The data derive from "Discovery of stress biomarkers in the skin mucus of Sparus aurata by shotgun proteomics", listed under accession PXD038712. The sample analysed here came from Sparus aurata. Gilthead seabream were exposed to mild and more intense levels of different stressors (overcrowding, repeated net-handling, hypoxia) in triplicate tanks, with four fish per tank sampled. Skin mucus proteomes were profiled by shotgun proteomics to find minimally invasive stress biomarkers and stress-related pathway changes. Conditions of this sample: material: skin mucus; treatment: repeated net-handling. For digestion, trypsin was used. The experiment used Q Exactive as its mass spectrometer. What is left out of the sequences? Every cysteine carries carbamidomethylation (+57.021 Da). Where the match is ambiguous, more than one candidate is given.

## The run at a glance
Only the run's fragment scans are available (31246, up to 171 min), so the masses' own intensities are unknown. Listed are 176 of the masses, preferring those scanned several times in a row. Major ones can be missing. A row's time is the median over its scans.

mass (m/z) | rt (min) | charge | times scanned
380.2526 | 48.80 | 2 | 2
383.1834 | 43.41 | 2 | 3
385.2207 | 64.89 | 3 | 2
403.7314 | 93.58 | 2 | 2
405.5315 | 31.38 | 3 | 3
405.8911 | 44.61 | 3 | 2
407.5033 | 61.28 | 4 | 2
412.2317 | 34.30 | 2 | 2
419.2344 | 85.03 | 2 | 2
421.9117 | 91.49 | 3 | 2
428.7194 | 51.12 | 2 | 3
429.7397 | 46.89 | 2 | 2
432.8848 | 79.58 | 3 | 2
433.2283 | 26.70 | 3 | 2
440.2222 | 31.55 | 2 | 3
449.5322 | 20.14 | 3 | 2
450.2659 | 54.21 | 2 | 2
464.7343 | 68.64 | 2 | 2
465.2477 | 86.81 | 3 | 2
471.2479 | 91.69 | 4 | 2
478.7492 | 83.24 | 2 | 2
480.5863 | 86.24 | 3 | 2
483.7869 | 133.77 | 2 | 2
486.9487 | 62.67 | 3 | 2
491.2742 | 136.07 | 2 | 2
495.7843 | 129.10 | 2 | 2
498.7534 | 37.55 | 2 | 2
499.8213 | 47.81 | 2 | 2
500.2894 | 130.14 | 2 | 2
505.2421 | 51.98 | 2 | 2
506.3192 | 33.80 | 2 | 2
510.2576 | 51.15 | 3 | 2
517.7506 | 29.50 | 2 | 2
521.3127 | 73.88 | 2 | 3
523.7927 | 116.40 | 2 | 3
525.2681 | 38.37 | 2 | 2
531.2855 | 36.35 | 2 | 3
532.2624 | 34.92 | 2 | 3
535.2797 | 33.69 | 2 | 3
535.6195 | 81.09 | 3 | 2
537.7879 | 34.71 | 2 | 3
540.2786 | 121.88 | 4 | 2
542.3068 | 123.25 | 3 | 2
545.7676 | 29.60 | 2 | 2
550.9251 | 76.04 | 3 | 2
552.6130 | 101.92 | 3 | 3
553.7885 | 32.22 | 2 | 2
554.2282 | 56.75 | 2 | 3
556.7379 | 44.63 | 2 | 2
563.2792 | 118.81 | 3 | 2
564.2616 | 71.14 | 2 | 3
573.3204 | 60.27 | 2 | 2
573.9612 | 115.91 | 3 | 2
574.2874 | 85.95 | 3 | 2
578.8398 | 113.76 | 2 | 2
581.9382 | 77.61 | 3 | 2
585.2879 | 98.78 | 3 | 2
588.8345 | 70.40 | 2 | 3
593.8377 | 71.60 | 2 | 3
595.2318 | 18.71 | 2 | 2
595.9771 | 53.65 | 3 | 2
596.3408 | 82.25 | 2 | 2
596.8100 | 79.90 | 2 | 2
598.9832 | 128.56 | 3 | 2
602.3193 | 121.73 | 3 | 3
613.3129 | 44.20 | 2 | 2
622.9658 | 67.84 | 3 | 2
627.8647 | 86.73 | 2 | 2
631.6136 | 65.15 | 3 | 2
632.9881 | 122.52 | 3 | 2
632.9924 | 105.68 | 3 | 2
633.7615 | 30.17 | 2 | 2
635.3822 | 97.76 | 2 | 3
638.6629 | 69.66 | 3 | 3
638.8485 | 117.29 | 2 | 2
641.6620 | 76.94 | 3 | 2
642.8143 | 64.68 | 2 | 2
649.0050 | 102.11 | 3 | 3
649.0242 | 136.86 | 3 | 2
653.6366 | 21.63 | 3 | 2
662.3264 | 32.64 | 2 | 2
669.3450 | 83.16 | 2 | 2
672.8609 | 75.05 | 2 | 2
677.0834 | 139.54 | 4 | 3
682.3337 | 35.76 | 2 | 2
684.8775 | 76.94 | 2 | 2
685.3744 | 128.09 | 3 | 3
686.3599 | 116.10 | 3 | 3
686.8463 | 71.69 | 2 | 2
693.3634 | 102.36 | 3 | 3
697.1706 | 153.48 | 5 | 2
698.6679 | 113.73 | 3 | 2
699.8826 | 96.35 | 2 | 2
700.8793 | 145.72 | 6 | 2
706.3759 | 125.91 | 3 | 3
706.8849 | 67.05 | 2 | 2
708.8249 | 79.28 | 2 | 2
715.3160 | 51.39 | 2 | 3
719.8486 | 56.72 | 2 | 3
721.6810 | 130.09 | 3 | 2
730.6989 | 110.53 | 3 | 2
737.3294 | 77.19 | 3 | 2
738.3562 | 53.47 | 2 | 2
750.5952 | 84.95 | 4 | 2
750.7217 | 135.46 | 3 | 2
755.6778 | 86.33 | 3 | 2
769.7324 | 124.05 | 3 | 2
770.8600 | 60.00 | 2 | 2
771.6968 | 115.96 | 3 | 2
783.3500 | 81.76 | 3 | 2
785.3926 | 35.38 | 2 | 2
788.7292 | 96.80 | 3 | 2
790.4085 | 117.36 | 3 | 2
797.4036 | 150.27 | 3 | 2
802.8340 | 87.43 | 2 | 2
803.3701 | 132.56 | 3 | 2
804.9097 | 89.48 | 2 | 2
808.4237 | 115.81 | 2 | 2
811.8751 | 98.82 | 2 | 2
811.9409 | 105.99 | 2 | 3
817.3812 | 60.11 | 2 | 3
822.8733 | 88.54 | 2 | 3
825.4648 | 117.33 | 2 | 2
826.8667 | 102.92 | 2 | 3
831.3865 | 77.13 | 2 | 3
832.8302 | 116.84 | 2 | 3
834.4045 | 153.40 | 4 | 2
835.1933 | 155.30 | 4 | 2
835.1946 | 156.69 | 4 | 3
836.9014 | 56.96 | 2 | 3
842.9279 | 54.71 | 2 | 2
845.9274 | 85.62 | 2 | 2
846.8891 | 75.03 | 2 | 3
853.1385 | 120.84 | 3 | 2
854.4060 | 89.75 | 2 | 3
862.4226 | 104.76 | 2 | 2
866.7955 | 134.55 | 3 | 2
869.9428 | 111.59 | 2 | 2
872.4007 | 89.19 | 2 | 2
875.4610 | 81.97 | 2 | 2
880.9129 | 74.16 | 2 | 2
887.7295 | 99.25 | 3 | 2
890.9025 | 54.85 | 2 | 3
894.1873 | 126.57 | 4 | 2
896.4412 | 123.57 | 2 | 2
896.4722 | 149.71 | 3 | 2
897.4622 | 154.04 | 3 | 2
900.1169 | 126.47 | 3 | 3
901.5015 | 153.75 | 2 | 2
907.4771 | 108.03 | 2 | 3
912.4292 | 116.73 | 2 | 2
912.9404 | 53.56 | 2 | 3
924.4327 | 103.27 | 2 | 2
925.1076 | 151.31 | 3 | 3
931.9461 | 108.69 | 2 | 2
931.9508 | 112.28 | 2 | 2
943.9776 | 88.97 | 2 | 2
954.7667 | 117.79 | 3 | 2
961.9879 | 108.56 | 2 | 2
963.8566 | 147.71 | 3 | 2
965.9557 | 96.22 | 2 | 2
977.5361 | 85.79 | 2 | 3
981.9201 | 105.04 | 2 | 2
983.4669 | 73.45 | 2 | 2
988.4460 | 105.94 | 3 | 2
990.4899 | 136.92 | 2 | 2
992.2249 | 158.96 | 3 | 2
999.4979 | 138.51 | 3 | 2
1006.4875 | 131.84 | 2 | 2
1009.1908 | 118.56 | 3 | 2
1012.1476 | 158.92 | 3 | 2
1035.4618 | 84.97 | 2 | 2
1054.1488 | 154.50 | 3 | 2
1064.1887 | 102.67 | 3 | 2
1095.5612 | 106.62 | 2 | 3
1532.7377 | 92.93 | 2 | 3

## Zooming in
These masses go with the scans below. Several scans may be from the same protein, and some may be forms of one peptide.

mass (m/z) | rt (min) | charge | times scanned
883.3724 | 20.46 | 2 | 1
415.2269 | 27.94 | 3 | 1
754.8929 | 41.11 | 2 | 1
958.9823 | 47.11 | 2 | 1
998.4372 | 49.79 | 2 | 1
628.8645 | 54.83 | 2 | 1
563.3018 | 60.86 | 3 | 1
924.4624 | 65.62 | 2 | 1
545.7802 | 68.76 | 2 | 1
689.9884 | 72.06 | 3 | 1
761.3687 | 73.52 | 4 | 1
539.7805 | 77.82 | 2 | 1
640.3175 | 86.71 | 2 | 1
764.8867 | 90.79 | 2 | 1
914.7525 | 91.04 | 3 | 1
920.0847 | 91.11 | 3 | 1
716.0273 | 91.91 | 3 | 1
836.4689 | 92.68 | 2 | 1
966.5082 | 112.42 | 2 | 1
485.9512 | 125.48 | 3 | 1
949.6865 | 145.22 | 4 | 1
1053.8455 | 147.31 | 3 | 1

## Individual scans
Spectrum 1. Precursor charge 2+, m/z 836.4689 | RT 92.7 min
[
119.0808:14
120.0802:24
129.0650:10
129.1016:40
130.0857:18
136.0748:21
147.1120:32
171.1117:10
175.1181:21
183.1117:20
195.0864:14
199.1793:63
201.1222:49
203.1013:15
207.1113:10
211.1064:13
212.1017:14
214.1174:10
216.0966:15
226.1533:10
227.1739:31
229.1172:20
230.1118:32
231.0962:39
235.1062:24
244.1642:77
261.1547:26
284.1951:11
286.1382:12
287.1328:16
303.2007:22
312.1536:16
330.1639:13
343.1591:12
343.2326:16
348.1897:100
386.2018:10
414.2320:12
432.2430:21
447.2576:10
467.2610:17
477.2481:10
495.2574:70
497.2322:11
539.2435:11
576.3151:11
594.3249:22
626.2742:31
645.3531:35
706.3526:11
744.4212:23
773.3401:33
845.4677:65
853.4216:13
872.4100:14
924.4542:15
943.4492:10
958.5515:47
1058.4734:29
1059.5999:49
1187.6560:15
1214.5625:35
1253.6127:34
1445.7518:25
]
Best hit: ILGSNQTLTVNVEGVK - 0.99
Fragment assignments: y1-H2O (129.1016) | y1-NH3 (130.0857) | y1 (147.1120) | a2 (199.1793) | b2 (227.1739) | b3 (284.1951) | int. VEG (286.1382) | y3 (303.2007) | int. NVE (343.1591) | y4-H2O (414.2320) | y4 (432.2430) | b5-H2O (467.2610) | y6 (645.3531) | y7 (744.4212) | y8 (845.4677) | y9 (958.5515) | y10 (1059.5999) | y11 (1187.6560) | y14 (1445.7518)

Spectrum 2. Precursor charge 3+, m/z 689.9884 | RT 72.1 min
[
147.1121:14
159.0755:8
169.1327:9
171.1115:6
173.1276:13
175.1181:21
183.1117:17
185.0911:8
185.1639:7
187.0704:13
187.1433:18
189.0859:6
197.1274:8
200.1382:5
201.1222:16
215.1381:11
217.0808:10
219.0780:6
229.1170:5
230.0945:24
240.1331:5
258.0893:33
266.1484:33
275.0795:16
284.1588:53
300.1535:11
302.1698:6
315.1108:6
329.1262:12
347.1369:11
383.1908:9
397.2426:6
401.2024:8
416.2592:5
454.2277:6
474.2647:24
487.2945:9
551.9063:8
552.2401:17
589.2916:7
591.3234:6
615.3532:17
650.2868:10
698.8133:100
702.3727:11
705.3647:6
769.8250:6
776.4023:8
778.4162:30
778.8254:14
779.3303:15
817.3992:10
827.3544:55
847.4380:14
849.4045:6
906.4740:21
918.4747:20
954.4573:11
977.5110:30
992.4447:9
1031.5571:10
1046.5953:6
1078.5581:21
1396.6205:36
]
Best hit: VTTIPCPGCQHDIDLGER - 0.99
Fragment assignments: int. GE-CO (159.0755) | int. LG (171.1115) | a2 (173.1276) | y1 (175.1181) | b2-H2O (183.1117) | int. GE (187.0704) | int. TI-CO (187.1433) | int. TI-H2O (197.1274) | b2 (201.1222) | int. TI (215.1381) | int. DI (229.1170) | int. PC-CO (230.0945) | int. PC (258.0893) | b3-H2O (284.1588) | int. LGE (300.1535) | b3 (302.1698) | int. CPG (315.1108) | b4-H2O (397.2426) | y4 (474.2647) | y5 (589.2916) | y11++ (650.2868) | y12++ (698.8133) | y6 (702.3727) | y13-H2O++ (769.8250) | y13++ (778.8254) | y13++ isotope (779.3303) | y7 (817.3992) | y14++ (827.3544) | y8 (954.4573) | y12 (1396.6205)

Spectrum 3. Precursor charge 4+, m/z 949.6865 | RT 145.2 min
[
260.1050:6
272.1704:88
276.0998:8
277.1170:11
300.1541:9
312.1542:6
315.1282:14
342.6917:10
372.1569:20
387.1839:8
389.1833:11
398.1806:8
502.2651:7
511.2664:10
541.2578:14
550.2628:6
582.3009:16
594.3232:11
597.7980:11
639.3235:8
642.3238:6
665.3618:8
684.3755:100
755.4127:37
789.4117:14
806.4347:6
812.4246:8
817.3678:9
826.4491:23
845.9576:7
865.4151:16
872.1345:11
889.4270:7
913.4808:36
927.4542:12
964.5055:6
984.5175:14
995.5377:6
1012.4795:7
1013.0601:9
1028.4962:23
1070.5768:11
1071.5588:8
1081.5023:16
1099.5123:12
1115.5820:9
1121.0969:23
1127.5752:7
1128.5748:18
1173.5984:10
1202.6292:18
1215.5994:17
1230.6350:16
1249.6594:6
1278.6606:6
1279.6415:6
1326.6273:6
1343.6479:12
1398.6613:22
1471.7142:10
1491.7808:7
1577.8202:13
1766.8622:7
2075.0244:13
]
Best hit: NPWLAGPEFSLADIACYCCVQQSGSASAAPANVQR - 0.99
Fragment assignments: int. CV (260.1050) | int. EF (277.1170) | int. LAD (300.1541) | y6++ (342.6917) | int. SLAD (387.1839) | b3 (398.1806) | b4 (511.2664) | b5 (582.3009) | b6 (639.3235) | y6 (684.3755) | y7 (755.4127) | y8 (826.4491) | b8 (865.4151) | y9 (913.4808) | y10 (984.5175) | b9 (1012.4795) | y11 (1071.5588) | b10-H2O (1081.5023) | b10 (1099.5123) | y12 (1128.5748) | y13 (1215.5994) | y14-NH3 (1326.6273) | y14 (1343.6479) | b13 (1398.6613) | y15 (1471.7142)

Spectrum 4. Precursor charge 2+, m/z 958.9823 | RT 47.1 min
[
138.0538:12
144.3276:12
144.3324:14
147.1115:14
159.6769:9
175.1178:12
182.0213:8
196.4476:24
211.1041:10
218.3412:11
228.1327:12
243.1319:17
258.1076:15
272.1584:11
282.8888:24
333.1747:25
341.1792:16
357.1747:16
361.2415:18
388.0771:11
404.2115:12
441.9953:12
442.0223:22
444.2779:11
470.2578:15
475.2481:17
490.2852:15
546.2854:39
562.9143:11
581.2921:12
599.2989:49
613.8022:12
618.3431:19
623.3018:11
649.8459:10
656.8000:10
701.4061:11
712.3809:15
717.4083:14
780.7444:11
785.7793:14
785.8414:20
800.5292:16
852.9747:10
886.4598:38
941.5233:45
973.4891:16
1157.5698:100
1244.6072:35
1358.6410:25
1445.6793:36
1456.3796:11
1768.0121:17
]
Best hit: LASSLSNSPSSPSGVAAAGEK - 0.99
Fragment assignments: y1 (147.1115) | int. GVA (228.1327) | int. AGE (258.1076) | b3 (272.1584) | y3 (333.1747) | b4-H2O (341.1792) | y4 (404.2115) | y5 (475.2481) | y6 (546.2854) | y14-H2O++ (613.8022) | y10 (886.4598) | y11 (973.4891) | y13 (1157.5698) | y14 (1244.6072) | y15 (1358.6410) | y16 (1445.6793)

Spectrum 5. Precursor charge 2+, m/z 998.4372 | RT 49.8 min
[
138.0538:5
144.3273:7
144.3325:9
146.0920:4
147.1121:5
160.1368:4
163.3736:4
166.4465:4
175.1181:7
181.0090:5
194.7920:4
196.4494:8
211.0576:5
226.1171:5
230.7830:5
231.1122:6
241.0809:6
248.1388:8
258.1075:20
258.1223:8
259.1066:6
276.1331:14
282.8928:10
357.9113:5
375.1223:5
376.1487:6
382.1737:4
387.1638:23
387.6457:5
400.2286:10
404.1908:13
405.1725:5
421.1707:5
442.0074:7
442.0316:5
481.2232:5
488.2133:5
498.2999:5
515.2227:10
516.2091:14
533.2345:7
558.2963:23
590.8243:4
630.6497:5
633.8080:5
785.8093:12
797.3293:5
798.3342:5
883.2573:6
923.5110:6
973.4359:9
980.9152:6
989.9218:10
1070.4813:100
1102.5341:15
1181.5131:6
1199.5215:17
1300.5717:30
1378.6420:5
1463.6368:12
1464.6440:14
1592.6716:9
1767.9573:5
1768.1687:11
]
Best hit: QFQEYTEPGGGEDGTPQR - 0.99
Fragment assignments: y1 (175.1181) | int. PQ (226.1171) | a2 (248.1388) | int. QE (258.1075) | b2-H2O (258.1223) | b2-NH3 (259.1066) | b2 (276.1331) | b3-NH3 (387.1638) | y3 (400.2286) | b3 (404.1908) | int. FQE (405.1725) | int. QEY (421.1707) | b4-H2O (515.2227) | b4-NH3 (516.2091) | b4 (533.2345) | y5 (558.2963) | y10 (973.4359) | prec-NH3++ (989.9218) | y11 (1070.4813) | y12-H2O (1181.5131) | y12 (1199.5215) | y13 (1300.5717) | y14 (1463.6368) | y14 isotope (1464.6440) | y15 (1592.6716)

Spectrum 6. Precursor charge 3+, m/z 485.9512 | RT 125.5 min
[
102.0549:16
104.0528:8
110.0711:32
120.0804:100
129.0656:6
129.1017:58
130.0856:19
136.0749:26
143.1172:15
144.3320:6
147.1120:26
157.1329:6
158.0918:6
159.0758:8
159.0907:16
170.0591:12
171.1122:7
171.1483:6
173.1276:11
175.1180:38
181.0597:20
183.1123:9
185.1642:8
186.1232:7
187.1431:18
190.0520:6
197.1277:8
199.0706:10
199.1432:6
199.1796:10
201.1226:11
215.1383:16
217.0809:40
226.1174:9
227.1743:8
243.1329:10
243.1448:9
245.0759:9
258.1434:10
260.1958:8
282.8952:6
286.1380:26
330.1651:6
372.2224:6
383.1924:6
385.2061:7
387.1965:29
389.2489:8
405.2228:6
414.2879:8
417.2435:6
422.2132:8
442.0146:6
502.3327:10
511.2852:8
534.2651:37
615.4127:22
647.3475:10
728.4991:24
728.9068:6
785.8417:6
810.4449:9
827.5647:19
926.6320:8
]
Best hit: DEDGLVVLLLNKK - 0.99
Fragment assignments: Imm-E (102.0549) | y1-H2O (129.1017) | y1-NH3 (130.0856) | y1 (147.1120) | a2 (217.0809) | b2 (245.0759) | int. DGL (286.1380) | y3-NH3 (372.2224) | int. DGLV (385.2061) | y3 (389.2489) | y7++ (414.2879) | y4 (502.3327) | y5 (615.4127) | y6 (728.4991) | y7 (827.5647) | y8 (926.6320)
Further peaks fit a co-eluting peptide: WLKPDGLIFPDR, 3+, precursor 486.27. Ions: y1 (175.1180) | y3 (387.1965) | y4 (534.2651) | y5 (647.3475) | b7 (810.4449)

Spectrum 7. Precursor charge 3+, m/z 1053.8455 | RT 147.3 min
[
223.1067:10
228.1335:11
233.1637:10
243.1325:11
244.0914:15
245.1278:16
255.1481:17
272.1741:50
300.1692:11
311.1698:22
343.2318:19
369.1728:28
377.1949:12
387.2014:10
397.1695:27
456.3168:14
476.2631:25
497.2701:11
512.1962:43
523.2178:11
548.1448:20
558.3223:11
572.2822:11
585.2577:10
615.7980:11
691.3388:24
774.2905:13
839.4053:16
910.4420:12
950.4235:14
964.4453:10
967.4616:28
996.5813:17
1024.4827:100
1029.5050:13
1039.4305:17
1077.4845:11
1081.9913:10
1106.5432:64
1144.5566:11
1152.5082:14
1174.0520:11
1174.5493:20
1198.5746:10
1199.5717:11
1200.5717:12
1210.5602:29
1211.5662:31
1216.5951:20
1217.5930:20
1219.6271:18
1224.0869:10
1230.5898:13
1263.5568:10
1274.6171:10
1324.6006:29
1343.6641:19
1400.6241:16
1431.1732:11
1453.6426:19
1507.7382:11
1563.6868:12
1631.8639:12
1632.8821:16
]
Best hit: ISPFVSHNFSNLYSLENWGGATFDVAMR - 0.90
Fragment assignments: y3 (377.1949) | y4 (476.2631) | b11++ (615.7980) | y7 (839.4053) | y8 (910.4420) | y9-NH3 (950.4235) | y9 (967.4616) | y10 (1024.4827) | b9 (1029.5050) | y11 (1210.5602) | b22++ (1211.5662) | b11 (1230.5898) | y12 (1324.6006) | b12 (1343.6641) | y13 (1453.6426)

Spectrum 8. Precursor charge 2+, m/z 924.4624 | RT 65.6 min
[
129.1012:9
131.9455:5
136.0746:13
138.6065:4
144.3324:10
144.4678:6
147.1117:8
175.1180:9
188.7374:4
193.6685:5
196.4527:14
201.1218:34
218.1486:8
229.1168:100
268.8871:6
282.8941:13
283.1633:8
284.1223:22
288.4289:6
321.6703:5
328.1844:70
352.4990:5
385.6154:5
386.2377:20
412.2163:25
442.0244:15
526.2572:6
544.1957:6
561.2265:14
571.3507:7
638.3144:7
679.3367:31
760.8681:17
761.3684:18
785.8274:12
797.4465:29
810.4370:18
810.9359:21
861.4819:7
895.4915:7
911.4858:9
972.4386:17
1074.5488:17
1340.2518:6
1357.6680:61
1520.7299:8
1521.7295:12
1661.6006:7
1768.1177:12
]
Best hit: DLVYPADYNPEGKPAAK - 0.99
Fragment assignments: y1-H2O (129.1012) | Imm-Y (136.0746) | y1 (147.1117) | a2 (201.1218) | y2 (218.1486) | b2 (229.1168) | int. PAD (284.1223) | b3 (328.1844) | y4 (386.2377) | int. PEGK (412.2163) | int. PADYN (561.2265) | y6 (571.3507) | y13++ (679.3367) | y14++ (760.8681) | y14++ isotope (761.3684) | y8 (797.4465) | y9 (911.4858) | y10 (1074.5488) | y13 (1357.6680) | y14 (1520.7299) | y14 isotope (1521.7295)

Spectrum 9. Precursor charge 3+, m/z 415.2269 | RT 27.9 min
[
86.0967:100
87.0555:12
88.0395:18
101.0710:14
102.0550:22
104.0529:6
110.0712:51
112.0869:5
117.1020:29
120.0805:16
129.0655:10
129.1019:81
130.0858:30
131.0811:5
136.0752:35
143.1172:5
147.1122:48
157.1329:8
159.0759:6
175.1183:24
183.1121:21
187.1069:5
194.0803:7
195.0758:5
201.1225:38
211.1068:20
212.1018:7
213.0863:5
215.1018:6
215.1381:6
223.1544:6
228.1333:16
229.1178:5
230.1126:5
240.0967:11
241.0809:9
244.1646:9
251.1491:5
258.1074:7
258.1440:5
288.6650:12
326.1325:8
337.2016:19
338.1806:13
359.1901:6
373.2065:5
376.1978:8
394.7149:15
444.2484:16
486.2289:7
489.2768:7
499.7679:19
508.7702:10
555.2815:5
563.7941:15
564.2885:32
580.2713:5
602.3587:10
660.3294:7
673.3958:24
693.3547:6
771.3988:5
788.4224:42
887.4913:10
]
Best hit: VQEVDALRGEK - 0.99
Fragment assignments: Imm-L/I (86.0967) | Imm-D (88.0395) | Imm-Q (101.0710) | Imm-E (102.0550) | Imm-R-NH3 (112.0869) | y1-H2O (129.1019) | y1-NH3 (130.0858) | y1 (147.1122) | int. VD-CO (187.1069) | int. EV-CO (201.1225) | b2-NH3 (211.1068) | int. VD (215.1018) | b2 (228.1333) | int. EV (229.1178) | int. QE-CO (230.1126) | int. QE-H2O (240.0967) | int. QE (258.1074) | y2-H2O (258.1440) | y6++ (337.2016) | y7++ (394.7149) | y8++ (444.2484) | y4 (489.2768) | y9-H2O++ (499.7679) | y9++ (508.7702) | y10-H2O++ (563.7941) | y10-NH3++ (564.2885) | y5 (602.3587) | y6 (673.3958) | y7-NH3 (771.3988) | y7 (788.4224) | y8 (887.4913)

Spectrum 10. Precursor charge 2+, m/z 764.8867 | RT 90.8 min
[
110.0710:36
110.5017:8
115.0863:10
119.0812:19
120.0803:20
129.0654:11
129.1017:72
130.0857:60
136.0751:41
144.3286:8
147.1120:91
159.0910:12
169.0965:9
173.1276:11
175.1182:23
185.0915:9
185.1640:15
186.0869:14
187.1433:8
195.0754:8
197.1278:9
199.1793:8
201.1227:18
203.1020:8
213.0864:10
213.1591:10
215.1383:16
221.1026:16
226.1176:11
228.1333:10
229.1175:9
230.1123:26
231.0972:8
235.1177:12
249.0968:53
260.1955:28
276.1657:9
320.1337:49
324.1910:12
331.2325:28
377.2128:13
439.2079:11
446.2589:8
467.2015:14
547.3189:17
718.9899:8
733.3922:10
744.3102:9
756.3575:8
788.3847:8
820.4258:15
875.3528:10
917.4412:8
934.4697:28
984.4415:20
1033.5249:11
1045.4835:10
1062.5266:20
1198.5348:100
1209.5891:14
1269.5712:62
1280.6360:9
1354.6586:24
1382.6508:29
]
Best hit: (pyro)-QIVMERDEVDAIK - 0.99
Fragment assignments: y1-H2O (129.1017) | y1-NH3 (130.0857) | y1 (147.1120) | a2 (197.1278) | y2 (260.1955) | b3 (324.1910) | y3 (331.2325) | y4 (446.2589) | b8 (984.4415) | b10 (1198.5348) | b11 (1269.5712) | a12 (1354.6586) | b12 (1382.6508)

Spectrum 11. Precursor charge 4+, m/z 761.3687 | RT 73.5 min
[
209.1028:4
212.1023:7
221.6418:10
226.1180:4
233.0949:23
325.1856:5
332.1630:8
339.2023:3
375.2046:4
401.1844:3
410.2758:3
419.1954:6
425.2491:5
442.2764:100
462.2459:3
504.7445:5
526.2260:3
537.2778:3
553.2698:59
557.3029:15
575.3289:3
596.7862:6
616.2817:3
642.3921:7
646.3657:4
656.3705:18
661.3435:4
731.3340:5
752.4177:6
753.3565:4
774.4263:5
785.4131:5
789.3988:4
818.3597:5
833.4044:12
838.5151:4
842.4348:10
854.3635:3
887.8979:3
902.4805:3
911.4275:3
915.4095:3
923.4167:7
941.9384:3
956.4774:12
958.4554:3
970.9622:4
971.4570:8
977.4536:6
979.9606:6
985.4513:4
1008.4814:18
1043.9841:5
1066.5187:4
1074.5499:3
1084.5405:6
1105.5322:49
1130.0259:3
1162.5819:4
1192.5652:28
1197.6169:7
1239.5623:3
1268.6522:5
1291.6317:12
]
Best hit: LPNIHAQQGNSCTSEHALQNGEVDPAVR - 0.99
Fragment assignments: int. HA (209.1028) | int. PN (212.1023) | y4++ (221.6418) | b3 (325.1856) | y4-NH3 (425.2491) | y4 (442.2764) | int. PNIH (462.2459) | b10++ (537.2778) | y5 (557.3029) | b5 (575.3289) | b6 (646.3657) | y6 (656.3705) | int. PNIHAQ (661.3435) | b21+++ (753.3565) | b7 (774.4263) | y7 (785.4131) | y8 (842.4348) | b16++ (887.8979) | b8 (902.4805) | b17++ (923.4167) | y17++ (941.9384) | y9 (956.4774) | b18-H2O++ (970.9622) | b18-H2O++ isotope (971.4570) | b18++ (979.9606) | y18++ (985.4513) | b19++ (1043.9841) | y10-H2O (1066.5187) | y10 (1084.5405) | y11 (1197.6169) | y12 (1268.6522)

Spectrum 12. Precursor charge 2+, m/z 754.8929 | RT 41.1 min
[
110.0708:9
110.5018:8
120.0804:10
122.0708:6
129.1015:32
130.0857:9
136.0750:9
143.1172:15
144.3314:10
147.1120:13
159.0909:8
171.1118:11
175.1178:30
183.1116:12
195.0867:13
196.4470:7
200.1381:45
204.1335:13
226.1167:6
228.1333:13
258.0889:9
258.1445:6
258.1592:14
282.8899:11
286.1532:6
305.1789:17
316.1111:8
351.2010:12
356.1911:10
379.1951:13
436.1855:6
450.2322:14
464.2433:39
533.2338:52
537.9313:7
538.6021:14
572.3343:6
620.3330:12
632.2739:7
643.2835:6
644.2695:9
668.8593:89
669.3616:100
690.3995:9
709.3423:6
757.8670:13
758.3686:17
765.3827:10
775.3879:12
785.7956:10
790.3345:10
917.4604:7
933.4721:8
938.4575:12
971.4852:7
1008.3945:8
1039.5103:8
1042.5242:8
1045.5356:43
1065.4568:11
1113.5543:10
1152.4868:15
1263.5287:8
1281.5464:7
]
Best hit: (pyro)-QPAVAAGRPVDTTSR - 0.90
Fragment assignments: y1 (175.1178) | a4 (351.2010) | b4 (379.1951) | b5 (450.2322) | y4 (464.2433) | y7-NH3 (758.3686) | y7 (775.3879) | y9-NH3 (971.4852) | y10-NH3 (1042.5242) | b11 (1045.5356) | y11-NH3 (1113.5543)
Further peaks fit a co-eluting peptide: NLQSFQEQPCEK, 2+, precursor 754.35. Ions: y1 (147.1120) | b2 (228.1333) | b3 (356.1911) | y3 (436.1855) | y4 (533.2338) | y6 (790.3345) | y8 (1065.4568) | y9 (1152.4868)

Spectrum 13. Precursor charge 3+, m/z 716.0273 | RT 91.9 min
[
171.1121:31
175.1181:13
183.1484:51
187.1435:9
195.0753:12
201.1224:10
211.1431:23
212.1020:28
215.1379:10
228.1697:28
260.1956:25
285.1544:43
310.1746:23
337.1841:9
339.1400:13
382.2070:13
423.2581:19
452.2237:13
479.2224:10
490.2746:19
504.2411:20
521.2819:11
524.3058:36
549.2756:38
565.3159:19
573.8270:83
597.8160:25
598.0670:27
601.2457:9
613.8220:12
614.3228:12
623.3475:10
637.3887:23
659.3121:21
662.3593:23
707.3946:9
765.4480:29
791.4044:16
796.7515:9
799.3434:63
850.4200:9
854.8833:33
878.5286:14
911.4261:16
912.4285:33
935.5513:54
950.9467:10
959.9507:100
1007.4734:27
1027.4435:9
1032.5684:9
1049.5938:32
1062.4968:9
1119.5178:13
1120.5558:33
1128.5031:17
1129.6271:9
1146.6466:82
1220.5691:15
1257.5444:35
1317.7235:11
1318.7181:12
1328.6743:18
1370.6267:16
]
Best hit: VKPISGGHIETDLPTCMYK - 0.99
Fragment assignments: b2-NH3 (211.1431) | b2 (228.1697) | y2 (310.1746) | int. SGGH (339.1400) | int. PISGGH (549.2756) | y4 (601.2457) | y6 (799.3434) | y15++ (854.8833) | y16++ (911.4261) | y7 (912.4285) | y17-H2O++ (950.9467) | y17++ (959.9507) | y9 (1128.5031) | y10 (1257.5444) | y11 (1370.6267)

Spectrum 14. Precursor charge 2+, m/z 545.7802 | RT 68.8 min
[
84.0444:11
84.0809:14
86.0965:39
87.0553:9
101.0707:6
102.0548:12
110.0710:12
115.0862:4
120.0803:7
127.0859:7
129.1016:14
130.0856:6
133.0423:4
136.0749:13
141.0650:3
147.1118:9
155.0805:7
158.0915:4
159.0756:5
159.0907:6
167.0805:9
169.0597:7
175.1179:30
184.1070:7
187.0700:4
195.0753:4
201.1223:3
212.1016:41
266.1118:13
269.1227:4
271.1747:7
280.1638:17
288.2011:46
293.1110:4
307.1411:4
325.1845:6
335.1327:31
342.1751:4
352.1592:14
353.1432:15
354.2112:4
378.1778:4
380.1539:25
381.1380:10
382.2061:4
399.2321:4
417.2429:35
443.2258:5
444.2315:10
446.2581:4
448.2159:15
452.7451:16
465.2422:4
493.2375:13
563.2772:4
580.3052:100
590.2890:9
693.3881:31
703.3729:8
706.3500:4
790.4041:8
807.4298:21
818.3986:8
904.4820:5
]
Best hit: EGPNIYELR - 0.99
Fragment assignments: Imm-E-H2O (84.0444) | Imm-L/I (86.0965) | Imm-N (87.0553) | a1 (102.0548) | int. GP-CO (127.0859) | Imm-Y (136.0749) | int. GP (155.0805) | y1-NH3 (158.0915) | a2 (159.0756) | b2-H2O (169.0597) | y1 (175.1179) | int. PN-CO (184.1070) | b2 (187.0700) | int. PN (212.1016) | b3-H2O (266.1118) | int. GPN (269.1227) | y2-NH3 (271.1747) | y2 (288.2011) | int. YE (293.1110) | int. PNI (325.1845) | b4-H2O (380.1539) | b4-NH3 (381.1380) | int. GPNI (382.2061) | y3-H2O (399.2321) | y3 (417.2429) | y7-NH3++ (444.2315) | y7++ (452.7451) | b5-H2O (493.2375) | y4-NH3 (563.2772) | y4 (580.3052) | y5 (693.3881) | y6-NH3 (790.4041) | y6 (807.4298) | y7 (904.4820)

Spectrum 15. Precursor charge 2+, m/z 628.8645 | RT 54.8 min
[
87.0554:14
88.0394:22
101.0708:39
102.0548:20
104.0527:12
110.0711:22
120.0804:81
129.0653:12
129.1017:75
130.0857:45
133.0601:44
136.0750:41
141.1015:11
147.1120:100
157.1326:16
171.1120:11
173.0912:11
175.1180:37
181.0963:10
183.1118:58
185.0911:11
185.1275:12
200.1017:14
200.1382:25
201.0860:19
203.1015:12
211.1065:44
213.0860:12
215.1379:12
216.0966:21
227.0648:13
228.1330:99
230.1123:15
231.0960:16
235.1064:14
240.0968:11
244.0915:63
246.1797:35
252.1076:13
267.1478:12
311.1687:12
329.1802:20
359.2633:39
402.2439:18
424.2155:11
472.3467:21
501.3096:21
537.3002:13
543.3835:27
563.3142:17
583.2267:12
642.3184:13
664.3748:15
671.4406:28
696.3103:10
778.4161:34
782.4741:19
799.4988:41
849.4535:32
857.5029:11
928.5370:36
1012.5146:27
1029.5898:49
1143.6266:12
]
Best hit: LNTEQQALLVK - 0.99
Fragment assignments: Imm-N (87.0554) | Imm-Q (101.0708) | Imm-E (102.0548) | y1-H2O (129.1017) | y1-NH3 (130.0857) | y1 (147.1120) | a2 (200.1382) | b2-NH3 (211.1065) | b2 (228.1330) | y2 (246.1797) | b3-H2O (311.1687) | b3 (329.1802) | y3 (359.2633) | y4 (472.3467) | y5 (543.3835) | y10-H2O++ (563.3142) | y6 (671.4406) | y7-NH3 (782.4741) | y7 (799.4988) | y8 (928.5370) | y9 (1029.5898) | y10 (1143.6266)

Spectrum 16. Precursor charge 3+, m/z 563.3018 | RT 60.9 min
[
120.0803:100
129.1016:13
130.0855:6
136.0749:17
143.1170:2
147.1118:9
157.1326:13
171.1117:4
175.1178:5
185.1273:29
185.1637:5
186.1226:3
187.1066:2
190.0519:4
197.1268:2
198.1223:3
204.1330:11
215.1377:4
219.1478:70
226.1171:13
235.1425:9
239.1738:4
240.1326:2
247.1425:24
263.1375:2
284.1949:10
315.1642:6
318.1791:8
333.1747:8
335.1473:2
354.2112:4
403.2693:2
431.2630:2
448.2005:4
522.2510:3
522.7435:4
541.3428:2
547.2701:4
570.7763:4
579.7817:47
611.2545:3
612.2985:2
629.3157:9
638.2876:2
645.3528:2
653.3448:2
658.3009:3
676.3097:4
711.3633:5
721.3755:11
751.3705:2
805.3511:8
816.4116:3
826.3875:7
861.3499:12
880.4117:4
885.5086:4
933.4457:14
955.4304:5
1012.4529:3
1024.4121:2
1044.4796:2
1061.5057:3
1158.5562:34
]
Best hit: FVALVPQKEEVDEGK - 0.99
Fragment assignments: Imm-F (120.0803) | y1-H2O (129.1016) | y1-NH3 (130.0855) | int. VA-CO (143.1170) | y1 (147.1118) | int. AL-CO (157.1326) | int. VA (171.1117) | int. AL (185.1273) | y2-H2O (186.1226) | y2-NH3 (187.1066) | int. VP (197.1268) | int. PQ-CO (198.1223) | y2 (204.1330) | a2 (219.1478) | int. PQ (226.1171) | b2 (247.1425) | int. VAL (284.1949) | y3-H2O (315.1642) | b3 (318.1791) | y3 (333.1747) | int. PQK (354.2112) | a4 (403.2693) | b4 (431.2630) | y4 (448.2005) | y9-H2O++ (522.2510) | y9-NH3++ (522.7435) | y5 (547.2701) | y10-H2O++ (570.7763) | y10++ (579.7817) | int. PQKEE (612.2985) | y11++ (629.3157) | y6-H2O (658.3009) | y6 (676.3097) | int. PQKEEV (711.3633) | y13++ (721.3755) | y7 (805.3511) | y8 (933.4457) | y9-NH3 (1044.4796) | y9 (1061.5057) | y10 (1158.5562)

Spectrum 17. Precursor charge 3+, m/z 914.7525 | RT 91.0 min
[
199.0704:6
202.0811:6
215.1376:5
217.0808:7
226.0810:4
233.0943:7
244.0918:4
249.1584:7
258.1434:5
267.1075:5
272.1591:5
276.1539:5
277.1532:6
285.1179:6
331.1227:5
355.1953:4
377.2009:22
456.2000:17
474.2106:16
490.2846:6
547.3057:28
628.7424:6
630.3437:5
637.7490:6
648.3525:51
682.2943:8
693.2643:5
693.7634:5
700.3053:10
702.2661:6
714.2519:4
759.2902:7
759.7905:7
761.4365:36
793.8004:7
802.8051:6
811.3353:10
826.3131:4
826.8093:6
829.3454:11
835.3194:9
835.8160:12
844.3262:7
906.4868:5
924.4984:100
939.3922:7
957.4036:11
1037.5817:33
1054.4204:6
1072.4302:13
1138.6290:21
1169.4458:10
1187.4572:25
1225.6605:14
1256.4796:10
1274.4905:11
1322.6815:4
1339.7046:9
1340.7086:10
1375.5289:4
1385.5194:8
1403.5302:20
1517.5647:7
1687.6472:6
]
Best hit: EMGRPEEQDDSENSTIYITGLTEK - 0.99
Fragment assignments: int. SE-H2O (199.0704) | int. NS (202.0811) | int. TI (215.1376) | int. SE (217.0808) | a2 (233.0943) | int. QD (244.0918) | int. IY-CO (249.1584) | y2-H2O (258.1434) | int. ITG (272.1591) | y2 (276.1539) | int. IY (277.1532) | int. SEN (331.1227) | y3 (377.2009) | b4-H2O (456.2000) | b4 (474.2106) | y4 (490.2846) | y5 (547.3057) | b11-H2O++ (628.7424) | y6-H2O (630.3437) | b11++ (637.7490) | y6 (648.3525) | b6-H2O (682.2943) | b12-H2O++ (693.2643) | b12-H2O++ isotope (693.7634) | b6 (700.3053) | b12++ (702.2661) | int. PEEQDD (714.2519) | b13++ (759.2902) | b13++ isotope (759.7905) | y7 (761.4365) | b14-H2O++ (793.8004) | b14++ (802.8051) | b7-H2O (811.3353) | b7 (829.3454) | b15-H2O++ (844.3262) | y8-H2O (906.4868) | y8 (924.4984) | b8-H2O (939.3922) | b8 (957.4036) | y9 (1037.5817) | b9-H2O (1054.4204) | b9 (1072.4302) | y10 (1138.6290) | b10-H2O (1169.4458) | b10 (1187.4572) | y11 (1225.6605) | b11-H2O (1256.4796) | b11 (1274.4905) | y12-NH3 (1322.6815) | y12 (1339.7046) | y12 isotope (1340.7086) | a12 (1375.5289) | b12-H2O (1385.5194) | b12 (1403.5302) | b13 (1517.5647) | b15-H2O (1687.6472)

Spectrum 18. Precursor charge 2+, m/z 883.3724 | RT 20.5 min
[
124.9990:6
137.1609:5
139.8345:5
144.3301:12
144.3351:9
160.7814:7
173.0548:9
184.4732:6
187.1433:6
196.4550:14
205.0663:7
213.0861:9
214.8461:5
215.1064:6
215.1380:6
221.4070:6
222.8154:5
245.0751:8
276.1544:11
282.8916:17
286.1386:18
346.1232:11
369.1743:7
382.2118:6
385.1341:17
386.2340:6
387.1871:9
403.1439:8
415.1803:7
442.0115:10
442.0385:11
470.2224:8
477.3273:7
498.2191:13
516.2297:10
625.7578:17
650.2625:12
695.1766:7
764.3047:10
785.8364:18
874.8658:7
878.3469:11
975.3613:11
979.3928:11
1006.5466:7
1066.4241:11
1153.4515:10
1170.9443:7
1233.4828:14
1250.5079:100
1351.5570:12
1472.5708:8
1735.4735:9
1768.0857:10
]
Best hit: LGDETPSSTNNGSDDEK - 0.99
Fragment assignments: int. GD (173.0548) | int. DE (245.0751) | y2 (276.1544) | b3 (286.1386) | int. DET (346.1232) | a4 (387.1871) | int. GDET (403.1439) | b4 (415.1803) | b5-H2O (498.2191) | b5 (516.2297) | y12++ (625.7578) | y6 (650.2625) | y7 (764.3047) | y8 (878.3469) | y9 (979.3928) | y10 (1066.4241) | y11 (1153.4515) | y12-NH3 (1233.4828) | y12 (1250.5079) | y13 (1351.5570) | b15-H2O (1472.5708)

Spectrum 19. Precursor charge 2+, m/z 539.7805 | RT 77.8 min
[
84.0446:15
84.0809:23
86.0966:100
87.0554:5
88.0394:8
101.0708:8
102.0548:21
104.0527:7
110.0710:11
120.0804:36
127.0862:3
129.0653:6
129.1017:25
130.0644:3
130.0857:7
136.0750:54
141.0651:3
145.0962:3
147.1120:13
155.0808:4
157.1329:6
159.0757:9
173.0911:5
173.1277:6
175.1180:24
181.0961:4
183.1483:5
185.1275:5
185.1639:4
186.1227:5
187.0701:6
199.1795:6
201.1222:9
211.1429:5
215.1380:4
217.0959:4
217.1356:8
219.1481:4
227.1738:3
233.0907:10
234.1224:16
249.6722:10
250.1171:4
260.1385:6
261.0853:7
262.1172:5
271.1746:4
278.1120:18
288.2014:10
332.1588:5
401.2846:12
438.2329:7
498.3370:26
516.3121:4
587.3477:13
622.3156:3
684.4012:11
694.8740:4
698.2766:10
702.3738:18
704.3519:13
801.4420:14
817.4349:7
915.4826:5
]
Best hit: YNVDADLLR - 0.99
Fragment assignments: Imm-L/I (86.0966) | Imm-N (87.0554) | Imm-D (88.0394) | Imm-Y (136.0750) | y1 (175.1180) | a2 (250.1171) | b2-NH3 (261.0853) | y2-NH3 (271.1746) | b2 (278.1120) | y2 (288.2014) | y3 (401.2846) | y4 (516.3121) | y5 (587.3477) | y6 (702.3738) | y7 (801.4420) | y8 (915.4826)

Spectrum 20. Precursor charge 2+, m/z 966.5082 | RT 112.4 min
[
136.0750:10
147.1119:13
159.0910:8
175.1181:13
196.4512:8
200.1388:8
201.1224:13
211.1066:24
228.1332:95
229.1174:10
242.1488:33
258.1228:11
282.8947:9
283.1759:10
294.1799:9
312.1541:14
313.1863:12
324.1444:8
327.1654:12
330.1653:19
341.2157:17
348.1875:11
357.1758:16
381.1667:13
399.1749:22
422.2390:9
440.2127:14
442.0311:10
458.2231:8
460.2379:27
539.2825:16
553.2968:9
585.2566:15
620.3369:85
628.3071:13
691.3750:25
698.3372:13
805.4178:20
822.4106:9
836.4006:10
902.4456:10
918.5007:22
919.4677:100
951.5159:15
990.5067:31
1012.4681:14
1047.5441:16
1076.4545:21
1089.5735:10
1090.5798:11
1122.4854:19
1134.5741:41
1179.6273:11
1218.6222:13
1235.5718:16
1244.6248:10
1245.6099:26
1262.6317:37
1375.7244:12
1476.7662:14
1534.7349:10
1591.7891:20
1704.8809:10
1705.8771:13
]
Best hit: VQLDTIQSELNAPTQFK - 0.99
Fragment assignments: y1 (147.1119) | a2 (200.1388) | int. LD-CO (201.1224) | b2-NH3 (211.1066) | b2 (228.1332) | int. LD (229.1174) | int. QL (242.1488) | y2 (294.1799) | int. LDT-H2O (312.1541) | int. PTQ (327.1654) | int. LDT (330.1653) | b3 (341.2157) | int. QLD (357.1758) | y3 (422.2390) | int. QLDT (458.2231) | b5-H2O (539.2825) | y5 (620.3369) | y6 (691.3750) | y7 (805.4178) | y8 (918.5007) | y9 (1047.5441) | y10 (1134.5741) | y11-H2O (1244.6248) | y11-NH3 (1245.6099) | y11 (1262.6317) | y12 (1375.7244) | y13 (1476.7662) | y14 (1591.7891) | y15 (1704.8809) | y15 isotope (1705.8771)

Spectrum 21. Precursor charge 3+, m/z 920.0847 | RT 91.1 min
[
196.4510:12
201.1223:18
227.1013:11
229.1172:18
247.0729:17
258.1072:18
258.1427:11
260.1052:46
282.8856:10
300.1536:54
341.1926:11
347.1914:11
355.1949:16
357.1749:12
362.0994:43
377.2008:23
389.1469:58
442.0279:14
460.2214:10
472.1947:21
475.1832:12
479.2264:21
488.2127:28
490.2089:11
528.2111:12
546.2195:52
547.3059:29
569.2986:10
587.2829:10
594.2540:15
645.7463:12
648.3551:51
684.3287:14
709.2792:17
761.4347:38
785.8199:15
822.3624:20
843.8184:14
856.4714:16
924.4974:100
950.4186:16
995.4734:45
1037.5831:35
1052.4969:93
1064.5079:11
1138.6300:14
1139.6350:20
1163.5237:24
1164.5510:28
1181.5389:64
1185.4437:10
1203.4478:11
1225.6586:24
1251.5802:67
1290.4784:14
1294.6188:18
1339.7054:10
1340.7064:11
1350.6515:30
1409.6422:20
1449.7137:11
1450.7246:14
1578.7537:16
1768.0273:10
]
Against scan 17, this peptide measures about 16.00 Da heavier. Recurring here: scan 17's y5, y6, y7, y8, y9, y10, y11 and y12. Moved by the same mass, divided by the ion's charge: scan 17's b4 to 490.2089, b10 to 1203.4478, b11 to 1290.4784, b11++ to 645.7463.
Best hit: EM(ox)GRPEEQDDSENSTIYITGLTEK - 0.99
Fragment assignments: y2-H2O (258.1427) | y3 (377.2008) | b4-H2O (472.1947) | b4 (490.2089) | y5 (547.3059) | b11++ (645.7463) | y6 (648.3551) | y7 (761.4347) | y8 (924.4974) | y9 (1037.5831) | y10 (1138.6300) | b10-H2O (1185.4437) | b10 (1203.4478) | y11 (1225.6586) | b11 (1290.4784) | y12 (1339.7054) | y12 isotope (1340.7064) | y13-H2O (1450.7246)

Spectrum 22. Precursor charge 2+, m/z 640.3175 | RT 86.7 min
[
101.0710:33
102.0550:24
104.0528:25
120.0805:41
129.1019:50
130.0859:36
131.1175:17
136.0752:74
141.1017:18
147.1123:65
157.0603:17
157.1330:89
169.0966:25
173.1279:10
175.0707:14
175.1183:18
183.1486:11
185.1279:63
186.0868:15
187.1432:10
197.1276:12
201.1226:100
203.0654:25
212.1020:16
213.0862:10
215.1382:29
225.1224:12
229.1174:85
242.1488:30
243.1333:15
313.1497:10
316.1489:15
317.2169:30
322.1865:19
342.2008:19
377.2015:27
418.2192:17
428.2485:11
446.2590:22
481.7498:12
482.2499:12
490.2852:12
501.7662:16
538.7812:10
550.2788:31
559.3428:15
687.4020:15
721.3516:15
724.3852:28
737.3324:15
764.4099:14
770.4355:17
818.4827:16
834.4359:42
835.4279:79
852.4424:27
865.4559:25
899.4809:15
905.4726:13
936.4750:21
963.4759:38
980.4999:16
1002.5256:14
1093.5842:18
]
Best hit: SDLEM(ox)QIEGLK at M+1 - 0.90
Fragment assignments: Imm-Q (101.0710) | Imm-E (102.0550) | Imm-M (104.0528) | y1-H2O (129.1019) | y1-NH3 (130.0859) | y1 (147.1123) | a2 (175.0707) | b2 (203.0654) | b3 (316.1489) | y3 (317.2169) | y4-H2O (428.2485) | y4 (446.2590) | y9++ (538.7812) | y5 (559.3428) | y6 (687.4020) | y7-CH4SO (770.4355) | y7 (834.4359) | y8-CH4SO (899.4809) | y8 (963.4759)
Further peaks fit a co-eluting peptide: AILQQSFLTEK, 2+, precursor 639.36. Ions: b2 (185.1279) | y3 (377.2015) | y4 (490.2852) | y6 (724.3852) | y7 (852.4424) | y8 (980.4999) | y9 (1093.5842)

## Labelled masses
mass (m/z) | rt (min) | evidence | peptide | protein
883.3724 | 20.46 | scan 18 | LGDETPSSTNNGSDDEK | RABGAP1
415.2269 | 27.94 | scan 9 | VQEVDALRGEK | XRCC6
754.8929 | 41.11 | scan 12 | (pyro)-QPAVAAGRPVDTTSR | DYNC1LI1
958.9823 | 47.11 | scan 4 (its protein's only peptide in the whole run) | LASSLSNSPSSPSGVAAAGEK | MAST2 (rests on one peptide)
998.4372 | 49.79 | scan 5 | QFQEYTEPGGGEDGTPQR | DYNC1LI1
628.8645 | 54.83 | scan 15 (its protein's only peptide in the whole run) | LNTEQQALLVK | si:dkey-183c6.9 (rests on one peptide)
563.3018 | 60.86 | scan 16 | FVALVPQKEEVDEGK | XRCC6
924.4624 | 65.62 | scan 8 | DLVYPADYNPEGKPAAK | XRCC6
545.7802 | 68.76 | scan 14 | EGPNIYELR | NIPSNAP2
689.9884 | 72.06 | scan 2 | VTTIPCPGCQHDIDLGER | TRIM36
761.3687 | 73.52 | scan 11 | LPNIHAQQGNSCTSEHALQNGEVDPAVR | AIMP2
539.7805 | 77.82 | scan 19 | YNVDADLLR | NUP54
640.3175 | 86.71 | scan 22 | SDLEM(ox)QIEGLK at M+1 | Keratin, type I cytoskeletal 13-like (A0A671WEC4) (or a close relative)
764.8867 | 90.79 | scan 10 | (pyro)-QIVMERDEVDAIK | XRCC6
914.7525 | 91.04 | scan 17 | EMGRPEEQDDSENSTIYITGLTEK | ewsr1b
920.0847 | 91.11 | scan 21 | EM(ox)GRPEEQDDSENSTIYITGLTEK | ewsr1b
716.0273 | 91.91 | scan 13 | VKPISGGHIETDLPTCMYK | AIMP2
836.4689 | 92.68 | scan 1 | ILGSNQTLTVNVEGVK | NUP54
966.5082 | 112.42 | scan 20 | VQLDTIQSELNAPTQFK | NUP54
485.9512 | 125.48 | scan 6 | DEDGLVVLLLNKK | NUP54
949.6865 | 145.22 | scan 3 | NPWLAGPEFSLADIACYCCVQQSGSASAAPANVQR | AIMP2
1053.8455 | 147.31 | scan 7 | ISPFVSHNFSNLYSLENWGGATFDVAMR | Pyruvate carboxylase (A0A671YZ76)

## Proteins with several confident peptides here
- Scans 1, 6, 19 and 20: 4 peptides of 54 kDa nucleoporin (NUP54, A0A671VBZ0). These scans cover residues 305-317, 335-350, 531-547 and 572-580 of its 626 residues.
- Scans 3, 11 and 13: 3 peptides of Aminoacyl tRNA synthetase complex interacting multifunctional protein 2 (AIMP2, A0A671XE01). These scans cover residues 6-52 and 270-304 of its 323 residues.
- Scans 5 and 12: 2 peptides of Dynein light intermediate chain (DYNC1LI1, A0A671YG44). These scans cover residues 179-196 and 367-381 of its 494 residues.
- Scans 8, 9, 10 and 16: 4 peptides of DNA helicase (XRCC6, A0A671TZ73). These scans cover residues 138-148, 348-360, 432-446 and 549-565 of its 634 residues.